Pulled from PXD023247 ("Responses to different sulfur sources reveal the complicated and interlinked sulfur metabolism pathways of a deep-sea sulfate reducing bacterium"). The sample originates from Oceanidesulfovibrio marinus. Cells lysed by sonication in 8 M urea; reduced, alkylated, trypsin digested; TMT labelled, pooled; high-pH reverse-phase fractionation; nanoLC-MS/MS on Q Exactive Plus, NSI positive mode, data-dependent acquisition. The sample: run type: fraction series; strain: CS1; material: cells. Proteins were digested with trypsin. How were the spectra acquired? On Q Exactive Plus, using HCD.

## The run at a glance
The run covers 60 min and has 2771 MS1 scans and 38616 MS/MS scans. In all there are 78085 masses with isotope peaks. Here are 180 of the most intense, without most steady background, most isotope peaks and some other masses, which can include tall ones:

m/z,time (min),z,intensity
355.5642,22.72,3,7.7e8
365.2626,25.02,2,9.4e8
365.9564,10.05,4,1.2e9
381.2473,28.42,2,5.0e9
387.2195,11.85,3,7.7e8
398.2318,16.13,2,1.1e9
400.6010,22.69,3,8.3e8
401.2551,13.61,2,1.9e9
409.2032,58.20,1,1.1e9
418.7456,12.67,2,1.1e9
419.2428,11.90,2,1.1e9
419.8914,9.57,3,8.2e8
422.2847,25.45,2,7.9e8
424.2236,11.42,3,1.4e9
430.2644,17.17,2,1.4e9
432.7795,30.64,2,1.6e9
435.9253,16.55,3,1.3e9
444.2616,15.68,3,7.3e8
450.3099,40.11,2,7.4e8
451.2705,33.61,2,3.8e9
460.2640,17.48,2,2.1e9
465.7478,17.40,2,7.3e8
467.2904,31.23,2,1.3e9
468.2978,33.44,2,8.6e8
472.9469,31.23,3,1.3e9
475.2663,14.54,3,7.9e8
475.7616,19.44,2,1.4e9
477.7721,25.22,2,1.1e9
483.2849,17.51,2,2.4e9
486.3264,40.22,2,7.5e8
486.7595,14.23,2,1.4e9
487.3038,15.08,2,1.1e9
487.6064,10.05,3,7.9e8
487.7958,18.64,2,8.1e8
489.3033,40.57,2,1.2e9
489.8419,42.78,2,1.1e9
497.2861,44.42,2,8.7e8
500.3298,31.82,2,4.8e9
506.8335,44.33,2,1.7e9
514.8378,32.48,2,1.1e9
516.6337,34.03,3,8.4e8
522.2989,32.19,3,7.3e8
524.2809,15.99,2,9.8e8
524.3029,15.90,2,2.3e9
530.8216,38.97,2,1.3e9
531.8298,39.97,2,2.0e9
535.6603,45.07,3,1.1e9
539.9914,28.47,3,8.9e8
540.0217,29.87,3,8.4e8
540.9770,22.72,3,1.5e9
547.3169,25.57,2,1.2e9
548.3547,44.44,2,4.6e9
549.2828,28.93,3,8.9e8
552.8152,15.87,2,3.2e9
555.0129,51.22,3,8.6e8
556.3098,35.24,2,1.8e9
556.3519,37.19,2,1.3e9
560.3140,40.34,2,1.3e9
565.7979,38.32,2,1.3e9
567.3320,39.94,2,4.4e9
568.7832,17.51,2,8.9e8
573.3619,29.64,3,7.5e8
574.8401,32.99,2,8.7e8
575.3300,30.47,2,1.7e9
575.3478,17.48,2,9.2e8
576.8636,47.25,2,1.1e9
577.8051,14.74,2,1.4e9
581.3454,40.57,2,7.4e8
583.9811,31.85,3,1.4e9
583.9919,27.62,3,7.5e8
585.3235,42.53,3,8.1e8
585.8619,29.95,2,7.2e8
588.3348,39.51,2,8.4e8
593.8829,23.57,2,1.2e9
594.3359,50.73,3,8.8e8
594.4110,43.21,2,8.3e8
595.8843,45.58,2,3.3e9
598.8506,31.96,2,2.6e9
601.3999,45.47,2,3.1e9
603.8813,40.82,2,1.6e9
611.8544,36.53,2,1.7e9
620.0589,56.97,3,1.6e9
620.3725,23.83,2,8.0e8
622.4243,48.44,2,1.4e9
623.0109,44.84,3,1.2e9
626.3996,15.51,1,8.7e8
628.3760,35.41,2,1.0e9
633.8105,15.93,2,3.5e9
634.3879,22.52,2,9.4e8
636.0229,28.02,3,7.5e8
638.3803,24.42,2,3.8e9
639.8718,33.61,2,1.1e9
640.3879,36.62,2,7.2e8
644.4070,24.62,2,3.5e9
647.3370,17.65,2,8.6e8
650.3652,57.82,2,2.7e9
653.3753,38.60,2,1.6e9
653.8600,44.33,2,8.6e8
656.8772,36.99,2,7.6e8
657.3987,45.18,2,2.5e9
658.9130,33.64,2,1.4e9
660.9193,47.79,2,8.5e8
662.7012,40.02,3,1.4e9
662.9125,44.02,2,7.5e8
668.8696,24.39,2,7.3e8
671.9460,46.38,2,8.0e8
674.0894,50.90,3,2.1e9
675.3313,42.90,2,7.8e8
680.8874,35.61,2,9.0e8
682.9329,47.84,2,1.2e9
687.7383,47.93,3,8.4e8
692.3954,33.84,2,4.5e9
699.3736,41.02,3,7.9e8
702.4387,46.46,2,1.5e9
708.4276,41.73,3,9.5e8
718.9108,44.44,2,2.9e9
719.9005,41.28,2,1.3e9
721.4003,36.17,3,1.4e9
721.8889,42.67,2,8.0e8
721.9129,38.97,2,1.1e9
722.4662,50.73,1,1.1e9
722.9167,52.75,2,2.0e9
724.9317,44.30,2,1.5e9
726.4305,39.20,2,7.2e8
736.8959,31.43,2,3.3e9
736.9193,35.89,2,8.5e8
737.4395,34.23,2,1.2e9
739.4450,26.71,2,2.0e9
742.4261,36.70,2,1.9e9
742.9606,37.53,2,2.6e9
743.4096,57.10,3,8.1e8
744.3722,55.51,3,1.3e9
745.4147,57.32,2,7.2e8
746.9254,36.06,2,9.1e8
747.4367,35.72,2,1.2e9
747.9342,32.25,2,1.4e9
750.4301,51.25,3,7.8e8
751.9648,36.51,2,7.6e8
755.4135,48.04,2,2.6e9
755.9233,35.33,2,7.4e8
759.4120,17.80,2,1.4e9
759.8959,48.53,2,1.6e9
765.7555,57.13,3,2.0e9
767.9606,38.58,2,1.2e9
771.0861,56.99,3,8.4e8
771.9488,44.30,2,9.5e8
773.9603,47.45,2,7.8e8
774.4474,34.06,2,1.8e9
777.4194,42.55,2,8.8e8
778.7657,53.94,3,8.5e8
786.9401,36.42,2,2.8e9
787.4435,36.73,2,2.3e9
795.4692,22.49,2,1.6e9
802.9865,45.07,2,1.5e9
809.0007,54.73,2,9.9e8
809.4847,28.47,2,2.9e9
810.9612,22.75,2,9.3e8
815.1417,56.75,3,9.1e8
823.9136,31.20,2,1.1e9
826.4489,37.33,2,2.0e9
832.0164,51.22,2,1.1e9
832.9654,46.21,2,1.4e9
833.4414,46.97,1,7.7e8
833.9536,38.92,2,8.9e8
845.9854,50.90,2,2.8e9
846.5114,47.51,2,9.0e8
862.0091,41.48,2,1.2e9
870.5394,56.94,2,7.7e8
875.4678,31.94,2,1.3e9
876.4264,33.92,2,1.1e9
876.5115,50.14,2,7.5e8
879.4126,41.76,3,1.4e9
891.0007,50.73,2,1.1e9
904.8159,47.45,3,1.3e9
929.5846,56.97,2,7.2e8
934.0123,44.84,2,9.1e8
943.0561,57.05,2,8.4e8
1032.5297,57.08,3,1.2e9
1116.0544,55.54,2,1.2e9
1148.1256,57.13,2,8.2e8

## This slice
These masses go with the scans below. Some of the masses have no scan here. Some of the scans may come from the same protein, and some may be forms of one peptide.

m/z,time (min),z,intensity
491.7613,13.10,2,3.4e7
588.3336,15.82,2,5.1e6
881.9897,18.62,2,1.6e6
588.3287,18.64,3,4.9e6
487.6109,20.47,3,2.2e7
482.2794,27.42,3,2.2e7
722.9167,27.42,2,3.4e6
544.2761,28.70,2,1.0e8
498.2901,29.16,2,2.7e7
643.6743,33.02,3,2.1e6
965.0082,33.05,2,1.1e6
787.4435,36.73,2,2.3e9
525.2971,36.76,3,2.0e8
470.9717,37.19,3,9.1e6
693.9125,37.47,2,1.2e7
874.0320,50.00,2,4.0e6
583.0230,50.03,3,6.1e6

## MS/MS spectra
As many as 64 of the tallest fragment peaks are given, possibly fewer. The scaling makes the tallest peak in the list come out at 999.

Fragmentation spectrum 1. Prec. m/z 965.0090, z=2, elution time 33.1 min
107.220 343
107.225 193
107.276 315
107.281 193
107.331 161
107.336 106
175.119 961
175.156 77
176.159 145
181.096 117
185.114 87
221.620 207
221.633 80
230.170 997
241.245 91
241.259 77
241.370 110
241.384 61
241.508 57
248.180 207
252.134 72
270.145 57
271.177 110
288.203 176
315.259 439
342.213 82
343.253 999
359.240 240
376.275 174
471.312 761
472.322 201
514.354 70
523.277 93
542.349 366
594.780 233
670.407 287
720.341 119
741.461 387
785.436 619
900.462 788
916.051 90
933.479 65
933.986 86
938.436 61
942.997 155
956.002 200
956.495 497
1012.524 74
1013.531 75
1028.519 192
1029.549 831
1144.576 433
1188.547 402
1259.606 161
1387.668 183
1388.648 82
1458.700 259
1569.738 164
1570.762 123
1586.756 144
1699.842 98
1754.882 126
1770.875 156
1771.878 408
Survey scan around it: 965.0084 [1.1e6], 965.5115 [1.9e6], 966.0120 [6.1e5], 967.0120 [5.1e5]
Peak annotations:
ion	m/z
y1	175.119
y2	288.203
y3	359.240
y4	472.322
y7	741.461
y9	1029.549
y10	1144.576
y11	1259.606
y12	1387.668
y13	1458.700
y14	1586.756
b1	343.253
b2	471.312
b3	542.349
b4	670.407
b5	785.436
b6	900.462
b7	1028.519
b8	1188.547
b12	1570.762
b14	1754.882
y2-NH3	271.177
y3-NH3	342.213
y9-NH3	1012.524
y14-NH3	1569.738
a1	315.259
a3	514.354
prec-H2O²⁺	956.002
prec-NH3²⁺	956.495
PTA-H2O internal	252.134
PTA internal	270.145
whole tag	230.170
y9-NH3 iso1	1013.531
Sequence: [+229.1629]-LQAQDDQC[+57.0215]PTALAIR
Confidence: near certain

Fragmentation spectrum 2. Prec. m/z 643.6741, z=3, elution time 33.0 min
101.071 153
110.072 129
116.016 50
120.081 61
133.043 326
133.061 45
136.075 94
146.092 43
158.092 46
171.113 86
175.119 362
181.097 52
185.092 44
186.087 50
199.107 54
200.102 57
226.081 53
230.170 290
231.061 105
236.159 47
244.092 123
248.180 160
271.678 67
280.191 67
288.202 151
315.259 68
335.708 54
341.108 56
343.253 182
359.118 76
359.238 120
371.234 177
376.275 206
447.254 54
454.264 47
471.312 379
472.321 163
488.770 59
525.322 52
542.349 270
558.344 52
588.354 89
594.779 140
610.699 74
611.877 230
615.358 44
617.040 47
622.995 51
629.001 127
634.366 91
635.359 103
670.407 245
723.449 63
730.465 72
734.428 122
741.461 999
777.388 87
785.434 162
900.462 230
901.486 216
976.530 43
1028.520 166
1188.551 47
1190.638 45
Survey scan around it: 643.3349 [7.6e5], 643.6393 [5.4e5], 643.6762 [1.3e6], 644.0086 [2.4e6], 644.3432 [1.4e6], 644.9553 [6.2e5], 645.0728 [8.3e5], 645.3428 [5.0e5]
Same neutral mass as scan 1, at another charge and at about the same time. Recurring here: that scan's b6, b7, b8, y1, y2, y3, y4 and y7.
Peak annotations:
ion	m/z
y1	175.119
y2	288.202
y3	359.238
y4	472.321
y7	741.461
y7²⁺	371.234
y8	901.486
b1	343.253
b2	471.312
b3	542.349
b4	670.407
b5	785.434
b6	900.462
b7	1028.520
b8	1188.551
y1-NH3	158.092
y7-H2O	723.449
b3-NH3	525.322
a1	315.259
PT-CO internal	171.113
PT-H2O internal	181.097
PT internal	199.107
QA internal	200.102
DD internal	231.061
QD internal	244.092
QDD internal	359.118
PTALA internal	454.264
immonium Q	101.071
immonium C(cam)	133.043
whole tag	230.170
Sequence: [+229.1629]-LQAQDDQC[+57.0215]PTALAIR
Confidence: near certain

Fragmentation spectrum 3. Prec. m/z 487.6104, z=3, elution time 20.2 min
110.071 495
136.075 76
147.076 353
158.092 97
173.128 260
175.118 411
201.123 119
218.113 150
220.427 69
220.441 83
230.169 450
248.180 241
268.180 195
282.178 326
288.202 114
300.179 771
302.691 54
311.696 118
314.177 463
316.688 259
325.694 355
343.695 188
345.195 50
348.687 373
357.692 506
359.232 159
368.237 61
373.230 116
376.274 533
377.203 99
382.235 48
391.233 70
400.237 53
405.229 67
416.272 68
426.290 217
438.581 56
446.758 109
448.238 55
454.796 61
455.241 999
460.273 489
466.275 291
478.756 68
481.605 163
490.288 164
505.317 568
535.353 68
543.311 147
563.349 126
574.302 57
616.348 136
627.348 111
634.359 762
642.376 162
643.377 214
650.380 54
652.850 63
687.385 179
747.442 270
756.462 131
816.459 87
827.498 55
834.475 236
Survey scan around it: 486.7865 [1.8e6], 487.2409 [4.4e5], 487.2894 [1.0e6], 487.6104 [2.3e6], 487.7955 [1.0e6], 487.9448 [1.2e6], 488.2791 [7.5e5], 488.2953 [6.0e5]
Peak annotations:
ion	m/z
y1	376.274
y2	505.317
y3	634.359
y4	747.442
y5	834.475
b1	377.203
b2	490.288
b3	627.348
b3²⁺	314.177
b4²⁺	357.692
b6²⁺	478.756
y3-H2O	616.348
y5-H2O	816.459
b2-CH4SO	426.290
b3-CH4SO	563.349
b4-CH4SO	650.380
b4-H2O²⁺	348.687
b5-H2O²⁺	405.229
prec-CH4SO³⁺	466.275
prec-H2O³⁺	481.605
immonium H	110.071
whole tag	230.169
Sequence: [+229.1629]-M[+15.9949]LHSLEEK[+229.1629]
Confidence: near certain

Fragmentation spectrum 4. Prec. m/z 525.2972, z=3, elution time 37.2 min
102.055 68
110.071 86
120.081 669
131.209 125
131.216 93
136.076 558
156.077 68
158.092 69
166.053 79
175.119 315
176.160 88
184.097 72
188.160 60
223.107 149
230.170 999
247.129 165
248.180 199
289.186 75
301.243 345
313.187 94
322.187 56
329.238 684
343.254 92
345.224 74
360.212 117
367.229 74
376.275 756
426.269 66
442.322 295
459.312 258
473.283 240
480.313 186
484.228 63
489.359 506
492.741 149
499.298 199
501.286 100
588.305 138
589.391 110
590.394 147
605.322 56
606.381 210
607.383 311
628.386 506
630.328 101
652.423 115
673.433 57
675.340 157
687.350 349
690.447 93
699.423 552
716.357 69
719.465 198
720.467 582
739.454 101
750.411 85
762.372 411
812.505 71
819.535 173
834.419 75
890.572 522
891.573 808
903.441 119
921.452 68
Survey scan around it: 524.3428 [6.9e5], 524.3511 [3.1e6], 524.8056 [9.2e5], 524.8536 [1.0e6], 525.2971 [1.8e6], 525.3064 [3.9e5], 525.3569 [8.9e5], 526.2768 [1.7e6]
Peak annotations:
ion	m/z
y1	175.119
y3	345.224
y4	473.283
y5	588.305
y6	675.340
y7	762.372
b1	343.254
b4	628.386
b5	699.423
b6	812.505
y1-NH3	158.092
whole tag	230.170
Sequence: [+229.1629]-ILGDAISSDQGIR
Confidence: near certain

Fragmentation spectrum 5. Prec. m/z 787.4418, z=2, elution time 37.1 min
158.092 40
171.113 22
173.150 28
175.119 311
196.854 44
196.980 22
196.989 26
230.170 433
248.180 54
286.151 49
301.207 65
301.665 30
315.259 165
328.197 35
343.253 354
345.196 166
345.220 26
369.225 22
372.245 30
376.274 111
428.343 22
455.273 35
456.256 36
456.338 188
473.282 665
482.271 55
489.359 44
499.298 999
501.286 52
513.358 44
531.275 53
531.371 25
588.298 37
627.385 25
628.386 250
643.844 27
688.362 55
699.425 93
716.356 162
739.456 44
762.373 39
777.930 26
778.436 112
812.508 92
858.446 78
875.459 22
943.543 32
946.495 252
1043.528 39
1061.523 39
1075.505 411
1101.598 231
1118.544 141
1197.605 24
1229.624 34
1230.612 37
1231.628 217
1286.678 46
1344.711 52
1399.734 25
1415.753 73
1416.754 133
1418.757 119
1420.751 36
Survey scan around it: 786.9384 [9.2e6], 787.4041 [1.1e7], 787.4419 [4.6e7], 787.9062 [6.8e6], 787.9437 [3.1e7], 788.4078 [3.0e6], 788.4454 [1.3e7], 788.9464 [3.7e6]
The same neutral mass as scan 4, at another charge and at about the same time. Shared peaks include that scan's b1, b4, b5, b6, y1, y3, y4 and y7.
Peak annotations:
ion	m/z
y1	175.119
y3	345.220
y4	473.282
y7	762.373
y8	875.459
y9	946.495
y10	1061.523
y11	1118.544
y12	1231.628
b1	343.253
b2	456.338
b3	513.358
b4	628.386
b5	699.425
b6	812.508
b9	1101.598
b11	1286.678
y1-NH3	158.092
y3-NH3	328.197
y4-H2O	455.273
y4-NH3	456.256
a1	315.259
a2	428.343
prec-H2O²⁺	778.436
LG internal	171.113
whole tag	230.170
Sequence: [+229.1629]-ILGDAISSDQGIR
Confidence: near certain
Further peaks fit a co-eluting peptide: [+229.1629]-AAEEGFSYLK[+229.1629]/2 at m/z 786.94, with b2 372.245, y1 376.274, y2 489.359, b3 501.286, y4 739.456, y6 943.543, b9 1197.605

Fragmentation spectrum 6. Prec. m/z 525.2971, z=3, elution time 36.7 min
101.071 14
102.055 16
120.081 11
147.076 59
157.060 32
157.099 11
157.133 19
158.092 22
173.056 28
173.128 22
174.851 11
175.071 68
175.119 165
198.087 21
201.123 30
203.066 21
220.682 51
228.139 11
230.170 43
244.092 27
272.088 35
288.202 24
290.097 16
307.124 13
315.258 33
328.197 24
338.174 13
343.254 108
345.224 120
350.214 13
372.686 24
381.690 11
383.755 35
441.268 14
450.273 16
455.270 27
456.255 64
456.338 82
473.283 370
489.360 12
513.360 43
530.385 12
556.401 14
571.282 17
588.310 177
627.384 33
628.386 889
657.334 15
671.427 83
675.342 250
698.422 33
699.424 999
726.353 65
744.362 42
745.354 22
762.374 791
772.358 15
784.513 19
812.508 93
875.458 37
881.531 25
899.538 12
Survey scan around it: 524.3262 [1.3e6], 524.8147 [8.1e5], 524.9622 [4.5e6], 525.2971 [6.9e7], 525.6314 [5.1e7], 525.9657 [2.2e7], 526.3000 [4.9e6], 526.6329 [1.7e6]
The same precursor as scan 4. Shared peaks include scan 4's b5, b6, y1, y3, y4, y5, y6 and y7.
Peak annotations:
ion	m/z
y1	175.119
y2	288.202
y3	345.224
y4	473.283
y5	588.310
y6	675.342
y6²⁺	338.174
y7	762.374
y7²⁺	381.690
y8	875.458
b1	343.254
b2	456.338
b3	513.360
b4	628.386
b5	699.424
b6	812.508
b7	899.538
y1-NH3	158.092
y3-NH3	328.197
y4-H2O	455.270
y4-NH3	456.255
y5-NH3	571.282
y6-H2O	657.334
y7-H2O	744.362
y7-NH3	745.354
y7-H2O²⁺	372.686
b7-H2O	881.531
a1	315.258
a5	671.427
a6	784.513
SS-CO internal	147.076
SS-H2O internal	157.060
GD internal	173.056
IS-CO internal	173.128
SS internal	175.071
IS internal	201.123
SD internal	203.066
DQ internal	244.092
SSD-H2O internal	272.088
SSD internal	290.097
immonium Q	101.071
whole tag	230.170
Sequence: [+229.1629]-ILGDAISSDQGIR
Confidence: near certain

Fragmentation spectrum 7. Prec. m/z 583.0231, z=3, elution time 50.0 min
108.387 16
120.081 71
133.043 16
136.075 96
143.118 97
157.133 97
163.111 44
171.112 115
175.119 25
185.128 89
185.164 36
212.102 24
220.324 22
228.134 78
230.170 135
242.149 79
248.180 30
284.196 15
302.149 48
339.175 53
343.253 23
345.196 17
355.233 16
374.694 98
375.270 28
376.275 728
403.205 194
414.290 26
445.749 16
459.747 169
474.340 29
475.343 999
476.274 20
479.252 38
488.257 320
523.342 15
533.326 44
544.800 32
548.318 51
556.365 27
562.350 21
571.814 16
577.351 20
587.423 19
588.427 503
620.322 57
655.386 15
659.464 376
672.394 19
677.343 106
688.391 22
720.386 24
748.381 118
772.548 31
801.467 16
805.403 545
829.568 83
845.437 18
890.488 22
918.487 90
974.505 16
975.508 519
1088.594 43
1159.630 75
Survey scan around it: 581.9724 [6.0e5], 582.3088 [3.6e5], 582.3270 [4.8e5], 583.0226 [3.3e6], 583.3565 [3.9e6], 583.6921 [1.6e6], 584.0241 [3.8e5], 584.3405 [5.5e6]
Peak annotations:
ion	m/z
y1	376.275
y2	475.343
y3	588.427
y4	659.464
y5	772.548
y6	829.568
b1	345.196
b3	620.322
b4	677.343
b5	748.381
b6	805.403
b7	918.487
b8	975.508
b9	1088.594
b10	1159.630
a5	720.386
a7	890.488
prec-NH3³⁺	577.351
GL-CO internal	143.118
LA-CO internal	157.133
GL internal	171.112
LA internal	185.128
GLG internal	228.134
AGL internal	242.149
LGL internal	284.196
LGLA internal	355.233
immonium F	120.081
whole tag	230.170
Sequence: [+229.1629]-DFQGAGLGLAIVK[+229.1629]
Confidence: near certain

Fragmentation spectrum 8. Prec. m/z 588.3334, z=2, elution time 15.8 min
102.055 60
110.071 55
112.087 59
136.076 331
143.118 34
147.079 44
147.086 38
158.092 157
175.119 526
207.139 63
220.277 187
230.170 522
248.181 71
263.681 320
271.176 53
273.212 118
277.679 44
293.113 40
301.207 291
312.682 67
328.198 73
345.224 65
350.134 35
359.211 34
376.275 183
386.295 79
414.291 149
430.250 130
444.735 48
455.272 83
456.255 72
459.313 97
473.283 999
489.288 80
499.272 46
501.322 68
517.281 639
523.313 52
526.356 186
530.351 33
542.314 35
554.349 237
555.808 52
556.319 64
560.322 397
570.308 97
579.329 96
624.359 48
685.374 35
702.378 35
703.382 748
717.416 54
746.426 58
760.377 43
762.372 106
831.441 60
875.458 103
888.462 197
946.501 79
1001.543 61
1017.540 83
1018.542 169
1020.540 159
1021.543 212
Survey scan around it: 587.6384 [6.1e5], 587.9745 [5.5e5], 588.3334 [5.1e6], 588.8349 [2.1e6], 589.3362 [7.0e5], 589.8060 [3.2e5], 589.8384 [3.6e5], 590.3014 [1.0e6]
Against scan 5, the neutral mass is about 398.22 Da lighter. The peaks in common include scan 5's y1, y3, y4, y7 and y8. Moved by the same mass: scan 5's b5 to 301.207 (b1 here), b6 to 414.291 (b2 here), b9 to 703.382 (b5 here), b11 to 888.462 (b7 here).
Peak annotations:
ion	m/z
y1	175.119
y3	345.224
y4	473.283
y7	762.372
y8	875.458
b1	301.207
b2	414.291
b3	501.322
b5	703.382
b6	831.441
b7	888.462
b8	1001.543
y1-NH3	158.092
y2-NH3	271.176
y3-NH3	328.198
y4-H2O	455.272
y4-NH3	456.255
b5-H2O	685.374
a1	273.212
a2	386.295
prec-H2O²⁺	579.329
immonium R-NH3	112.087
whole tag	230.170
Sequence: [+229.1629]-AISSDQGIR
Confidence: near certain

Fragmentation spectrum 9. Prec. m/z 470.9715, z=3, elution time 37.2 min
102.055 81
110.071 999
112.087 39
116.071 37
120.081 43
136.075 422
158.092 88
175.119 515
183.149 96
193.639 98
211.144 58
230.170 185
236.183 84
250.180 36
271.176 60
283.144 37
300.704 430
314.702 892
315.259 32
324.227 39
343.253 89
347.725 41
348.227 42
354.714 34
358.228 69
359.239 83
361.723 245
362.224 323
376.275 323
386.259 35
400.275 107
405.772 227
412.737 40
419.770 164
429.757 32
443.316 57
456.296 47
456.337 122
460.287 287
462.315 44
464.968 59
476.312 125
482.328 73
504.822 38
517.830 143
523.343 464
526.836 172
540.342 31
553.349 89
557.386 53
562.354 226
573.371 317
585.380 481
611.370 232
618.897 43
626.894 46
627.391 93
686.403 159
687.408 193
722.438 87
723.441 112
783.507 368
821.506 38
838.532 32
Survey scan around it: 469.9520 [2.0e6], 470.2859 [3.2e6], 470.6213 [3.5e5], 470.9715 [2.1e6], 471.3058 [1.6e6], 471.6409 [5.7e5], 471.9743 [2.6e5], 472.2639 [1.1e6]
Peak annotations:
ion	m/z
y1	175.119
y3	359.239
y4	460.287
y5	573.371
y7	783.507
b1²⁺	193.639
b2²⁺	250.180
b3²⁺	314.702
b5	838.532
b5²⁺	419.770
b6²⁺	476.312
b7²⁺	526.836
b8²⁺	562.354
b9²⁺	618.897
y1-NH3	158.092
y2-NH3	271.176
b2-NH3	482.328
b3-NH3	611.370
b4-NH3²⁺	354.714
b5-NH3	821.506
b7-H2O²⁺	517.830
b8-H2O²⁺	553.349
prec-H2O³⁺	464.968
PI-CO internal	183.149
PI internal	211.144
PIL internal	324.227
immonium E	102.055
immonium R-NH3	112.087
whole tag	230.170
Sequence: [+229.1629]-RLEPILTAIR
Confidence: near certain

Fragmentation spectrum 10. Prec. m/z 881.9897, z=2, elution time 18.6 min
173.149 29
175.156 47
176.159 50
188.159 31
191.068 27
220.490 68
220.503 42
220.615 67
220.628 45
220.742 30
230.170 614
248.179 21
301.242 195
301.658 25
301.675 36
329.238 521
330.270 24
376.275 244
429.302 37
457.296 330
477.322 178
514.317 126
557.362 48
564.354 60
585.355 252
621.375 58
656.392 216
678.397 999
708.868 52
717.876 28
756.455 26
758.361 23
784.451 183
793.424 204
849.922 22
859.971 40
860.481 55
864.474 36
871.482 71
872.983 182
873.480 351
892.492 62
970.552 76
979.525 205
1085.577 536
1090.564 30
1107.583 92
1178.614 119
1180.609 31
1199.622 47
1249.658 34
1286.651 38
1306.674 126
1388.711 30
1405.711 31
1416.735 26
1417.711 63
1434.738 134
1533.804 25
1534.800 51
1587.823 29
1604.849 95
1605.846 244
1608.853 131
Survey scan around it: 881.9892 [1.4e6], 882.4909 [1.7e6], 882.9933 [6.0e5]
Peak annotations:
ion	m/z
y1	376.275
y2	477.322
y3	564.354
y4	621.375
y5	678.397
y6	793.424
y7	892.492
y8	979.525
y9	1107.583
y10	1178.614
y11	1249.658
y12	1306.674
y13	1434.738
y13²⁺	717.876
b1	329.238
b2	457.296
b3	514.317
b4	585.355
b5	656.392
b6	784.451
b7	871.482
b8	970.552
b9	1085.577
b11	1199.622
b12	1286.651
y9-NH3	1090.564
y13-H2O	1416.735
y13-NH3	1417.711
y13-H2O²⁺	708.868
a1	301.242
a2	429.302
a4	557.362
a6	756.455
prec-H2O²⁺	872.983
prec-NH3²⁺	873.480
whole tag	230.170
Sequence: [+229.1629]-VQGAAQSVDGGSTK[+229.1629]
Confidence: near certain

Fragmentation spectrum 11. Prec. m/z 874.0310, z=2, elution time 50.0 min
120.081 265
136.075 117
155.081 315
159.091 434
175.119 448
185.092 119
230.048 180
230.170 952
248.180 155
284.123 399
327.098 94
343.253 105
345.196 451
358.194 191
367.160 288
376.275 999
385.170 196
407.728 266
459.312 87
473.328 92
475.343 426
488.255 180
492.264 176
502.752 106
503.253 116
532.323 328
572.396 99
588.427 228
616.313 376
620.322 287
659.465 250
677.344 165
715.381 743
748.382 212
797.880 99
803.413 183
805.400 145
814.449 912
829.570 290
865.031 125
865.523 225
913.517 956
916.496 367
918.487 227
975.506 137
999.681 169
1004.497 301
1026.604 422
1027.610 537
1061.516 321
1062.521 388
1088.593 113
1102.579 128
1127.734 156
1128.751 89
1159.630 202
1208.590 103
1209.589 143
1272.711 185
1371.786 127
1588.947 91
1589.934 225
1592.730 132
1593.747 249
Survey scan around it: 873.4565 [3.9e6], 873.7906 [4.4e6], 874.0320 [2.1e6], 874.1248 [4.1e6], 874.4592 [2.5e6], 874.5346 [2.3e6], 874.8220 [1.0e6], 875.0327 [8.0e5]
The same neutral mass as scan 7, in a different charge state and at about the same time. Shared peaks include that scan's b8, b9, b10, y1, y2, y3, y4 and y6.
Peak annotations:
ion	m/z
y1	376.275
y2	475.343
y3	588.427
y4	659.465
y6	829.570
y8	999.681
y10	1127.734
b1	345.196
b2	492.264
b3	620.322
b4	677.344
b5	748.382
b6	805.400
b7	918.487
b8	975.506
b9	1088.593
b10	1159.630
b11	1272.711
b12	1371.786
prec-NH3²⁺	865.523
immonium F	120.081
whole tag	230.170
Sequence: [+229.1629]-DFQGAGLGLAIVK[+229.1629]
Confidence: near certain
Further peaks fit a co-eluting peptide: [+229.1629]-EEQVVVIPGETFGPSC[+57.0215]QPFIR/3 at m/z 873.46, with y1 175.119, b2 488.255, y4 532.323, b3 616.313, b4 715.381, b5 814.449, b6 913.517, y8 1004.497, b7 1026.604, y9 1061.516, y10 1208.590

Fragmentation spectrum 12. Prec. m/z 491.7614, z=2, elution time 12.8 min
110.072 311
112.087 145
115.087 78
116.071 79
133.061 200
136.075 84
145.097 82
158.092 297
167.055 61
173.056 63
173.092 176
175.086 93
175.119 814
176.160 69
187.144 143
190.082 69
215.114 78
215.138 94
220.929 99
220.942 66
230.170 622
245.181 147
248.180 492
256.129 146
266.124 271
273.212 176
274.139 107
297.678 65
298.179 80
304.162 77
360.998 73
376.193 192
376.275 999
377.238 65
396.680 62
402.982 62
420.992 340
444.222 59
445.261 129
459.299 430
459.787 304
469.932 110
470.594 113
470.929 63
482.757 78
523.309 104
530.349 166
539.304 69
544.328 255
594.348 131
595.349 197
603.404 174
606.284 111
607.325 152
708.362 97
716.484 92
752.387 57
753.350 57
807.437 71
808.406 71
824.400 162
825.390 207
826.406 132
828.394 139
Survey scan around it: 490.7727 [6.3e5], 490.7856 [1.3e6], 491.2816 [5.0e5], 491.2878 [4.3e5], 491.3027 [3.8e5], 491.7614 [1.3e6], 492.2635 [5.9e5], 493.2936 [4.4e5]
Peak annotations:
ion	m/z
y1	175.119
y4	376.193
y6	606.284
b1	377.238
b3	607.325
b6	808.406
y1-NH3	158.092
y2-NH3	215.114
prec-H2O²⁺	482.757
immonium R-NH3	112.087
whole tag	230.170
Sequence: [+229.1629]-FTESGGR
Confidence: likely

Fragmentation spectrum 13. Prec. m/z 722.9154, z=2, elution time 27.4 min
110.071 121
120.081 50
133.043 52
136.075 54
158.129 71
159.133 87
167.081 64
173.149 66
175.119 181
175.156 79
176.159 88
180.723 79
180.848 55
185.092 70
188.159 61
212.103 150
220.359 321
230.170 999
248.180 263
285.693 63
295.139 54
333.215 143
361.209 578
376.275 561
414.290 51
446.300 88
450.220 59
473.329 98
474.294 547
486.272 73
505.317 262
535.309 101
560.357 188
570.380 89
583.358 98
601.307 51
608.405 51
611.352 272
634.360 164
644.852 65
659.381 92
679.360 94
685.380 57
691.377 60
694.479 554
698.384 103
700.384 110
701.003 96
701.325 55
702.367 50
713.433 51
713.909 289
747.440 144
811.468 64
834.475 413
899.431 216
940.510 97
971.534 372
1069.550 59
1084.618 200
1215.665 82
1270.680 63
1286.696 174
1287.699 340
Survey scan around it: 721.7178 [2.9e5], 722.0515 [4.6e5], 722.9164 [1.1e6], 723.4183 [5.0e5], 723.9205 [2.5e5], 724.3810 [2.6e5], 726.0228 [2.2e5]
Against scan 3, this peptide measures about 15.99 Da lighter. Recurring here: scan 3's y1, y2, y3, y4 and y5. Shifted by that mass: scan 3's b1 to 361.209, b2 to 474.294, b3 to 611.352.
Peak annotations:
ion	m/z
y1	376.275
y2	505.317
y3	634.360
y4	747.440
y5	834.475
y6	971.534
y6²⁺	486.272
y7	1084.618
b1	361.209
b2	474.294
b3	611.352
b4	698.384
b5	811.468
b6	940.510
b7	1069.550
a1	333.215
a2	446.300
a3	583.358
prec-H2O²⁺	713.909
immonium H	110.071
whole tag	230.170
Sequence: [+229.1629]-MLHSLEEK[+229.1629]
Confidence: near certain

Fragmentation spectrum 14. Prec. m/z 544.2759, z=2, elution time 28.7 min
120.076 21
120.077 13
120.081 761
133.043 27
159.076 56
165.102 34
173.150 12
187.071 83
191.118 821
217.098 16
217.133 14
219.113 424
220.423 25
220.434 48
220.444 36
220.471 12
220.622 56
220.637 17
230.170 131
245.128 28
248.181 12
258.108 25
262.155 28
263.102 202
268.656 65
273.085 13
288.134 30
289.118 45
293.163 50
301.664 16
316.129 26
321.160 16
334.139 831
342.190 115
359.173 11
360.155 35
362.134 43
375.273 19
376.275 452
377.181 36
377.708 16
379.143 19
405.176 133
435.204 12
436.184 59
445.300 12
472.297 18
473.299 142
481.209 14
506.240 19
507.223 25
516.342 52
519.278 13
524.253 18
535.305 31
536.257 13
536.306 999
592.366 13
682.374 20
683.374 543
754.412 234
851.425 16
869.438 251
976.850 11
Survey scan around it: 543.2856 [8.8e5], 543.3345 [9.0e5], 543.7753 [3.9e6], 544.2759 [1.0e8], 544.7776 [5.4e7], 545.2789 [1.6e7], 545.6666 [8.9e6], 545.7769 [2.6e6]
Peak annotations:
ion	m/z
y1	376.275
y2	536.306
y3	683.374
y4	754.412
y4²⁺	377.708
y5	869.438
b2	219.113
b3	334.139
b4	405.176
y2-NH3	519.278
y5-H2O	851.425
b3-H2O	316.129
a2	191.118
a4	377.181
DA-CO internal	159.076
DA internal	187.071
FD internal	263.102
AFC[+57.0215] internal	379.143
FDAF internal	481.209
immonium F	120.081
immonium C(cam)	133.043
whole tag	230.170
Sequence: AFDAFC[+57.0215]K[+229.1629]
Confidence: near certain

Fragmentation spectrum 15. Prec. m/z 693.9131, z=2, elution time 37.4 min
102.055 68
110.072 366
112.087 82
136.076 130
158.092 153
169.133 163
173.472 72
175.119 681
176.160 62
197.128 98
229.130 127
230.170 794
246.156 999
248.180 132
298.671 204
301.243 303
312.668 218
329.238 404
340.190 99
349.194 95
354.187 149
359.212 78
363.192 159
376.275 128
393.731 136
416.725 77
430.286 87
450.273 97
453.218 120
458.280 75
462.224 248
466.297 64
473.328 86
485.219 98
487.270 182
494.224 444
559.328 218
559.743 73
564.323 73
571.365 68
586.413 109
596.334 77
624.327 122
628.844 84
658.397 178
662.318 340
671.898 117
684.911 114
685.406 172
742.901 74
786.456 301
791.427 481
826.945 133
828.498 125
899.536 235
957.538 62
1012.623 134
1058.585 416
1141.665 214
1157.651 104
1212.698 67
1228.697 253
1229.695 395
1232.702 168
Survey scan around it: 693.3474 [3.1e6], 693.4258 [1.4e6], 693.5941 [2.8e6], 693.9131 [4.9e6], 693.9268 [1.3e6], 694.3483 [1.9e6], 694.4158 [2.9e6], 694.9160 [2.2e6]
Peak annotations:
ion	m/z
y1	175.119
y2	246.156
y7	828.498
y8	957.538
y9	1058.585
b1	329.238
b2	430.286
b3	559.328
b4	658.397
b5	786.456
b6	899.536
b7	1012.623
b8	1141.665
b9	1212.698
y1-NH3	158.092
y2-NH3	229.130
a1	301.243
prec-H2O²⁺	684.911
immonium E	102.055
immonium R-NH3	112.087
whole tag	230.170
Sequence: [+229.1629]-VTEVQLLEAR
Confidence: near certain

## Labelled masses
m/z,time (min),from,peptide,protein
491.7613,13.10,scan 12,[+229.1629]-FTESGGR (uncertain),"Sensory/regulatory protein RpfC (A0A6P1ZF91), if the peptide is right"
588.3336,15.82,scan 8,[+229.1629]-AISSDQGIR,HU family DNA-binding protein (A0A6P1ZEN4)
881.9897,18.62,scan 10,[+229.1629]-VQGAAQSVDGGSTK[+229.1629],Sensory/regulatory protein RpfC (A0A6P1ZF91)
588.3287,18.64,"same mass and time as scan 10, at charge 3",[+229.1629]-VQGAAQSVDGGSTK[+229.1629],Sensory/regulatory protein RpfC (A0A6P1ZF91)
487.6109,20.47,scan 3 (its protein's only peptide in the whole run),[+229.1629]-M[+15.9949]LHSLEEK[+229.1629],PAS domain S-box protein (A0ABX6NND6) (rests on one peptide)
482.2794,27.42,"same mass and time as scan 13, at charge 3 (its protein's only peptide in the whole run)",[+229.1629]-MLHSLEEK[+229.1629],PAS domain S-box protein (A0ABX6NND6) (rests on one peptide)
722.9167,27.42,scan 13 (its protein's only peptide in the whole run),[+229.1629]-MLHSLEEK[+229.1629],PAS domain S-box protein (A0ABX6NND6) (rests on one peptide)
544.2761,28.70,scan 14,AFDAFC[+57.0215]K[+229.1629],HU family DNA-binding protein (A0A6P1ZEN4)
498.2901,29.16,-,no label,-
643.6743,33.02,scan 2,[+229.1629]-LQAQDDQC[+57.0215]PTALAIR,Sensory/regulatory protein RpfC (A0A6P1ZF91)
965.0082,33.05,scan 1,[+229.1629]-LQAQDDQC[+57.0215]PTALAIR,Sensory/regulatory protein RpfC (A0A6P1ZF91)
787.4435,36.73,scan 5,[+229.1629]-ILGDAISSDQGIR,HU family DNA-binding protein (A0A6P1ZEN4)
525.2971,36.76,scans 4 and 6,[+229.1629]-ILGDAISSDQGIR,HU family DNA-binding protein (A0A6P1ZEN4)
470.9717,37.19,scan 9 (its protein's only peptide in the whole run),[+229.1629]-RLEPILTAIR,Radical SAM protein (A0ABX6NEK9) (rests on one peptide)
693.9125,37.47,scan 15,[+229.1629]-VTEVQLLEAR,Sensory/regulatory protein RpfC (A0A6P1ZF91)
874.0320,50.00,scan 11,[+229.1629]-DFQGAGLGLAIVK[+229.1629],Sensory/regulatory protein RpfC (A0A6P1ZF91)
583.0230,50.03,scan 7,[+229.1629]-DFQGAGLGLAIVK[+229.1629],Sensory/regulatory protein RpfC (A0A6P1ZF91)

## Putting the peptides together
- Scans 1, 2, 7, 10, 11 and 15: 4 peptides of Sensory/regulatory protein RpfC (DQK91_13645, A0A6P1ZF91). These scans cover residues 238-247, 504-518, 702-715 and 1048-1060 of its 1236 residues. Scan 12 may belong here too.
- Scans 4, 5, 6, 8 and 14: 3 peptides of HU family DNA-binding protein (DQK91_13840, A0A6P1ZEN4). These scans cover residues 28-47 of its 95 residues.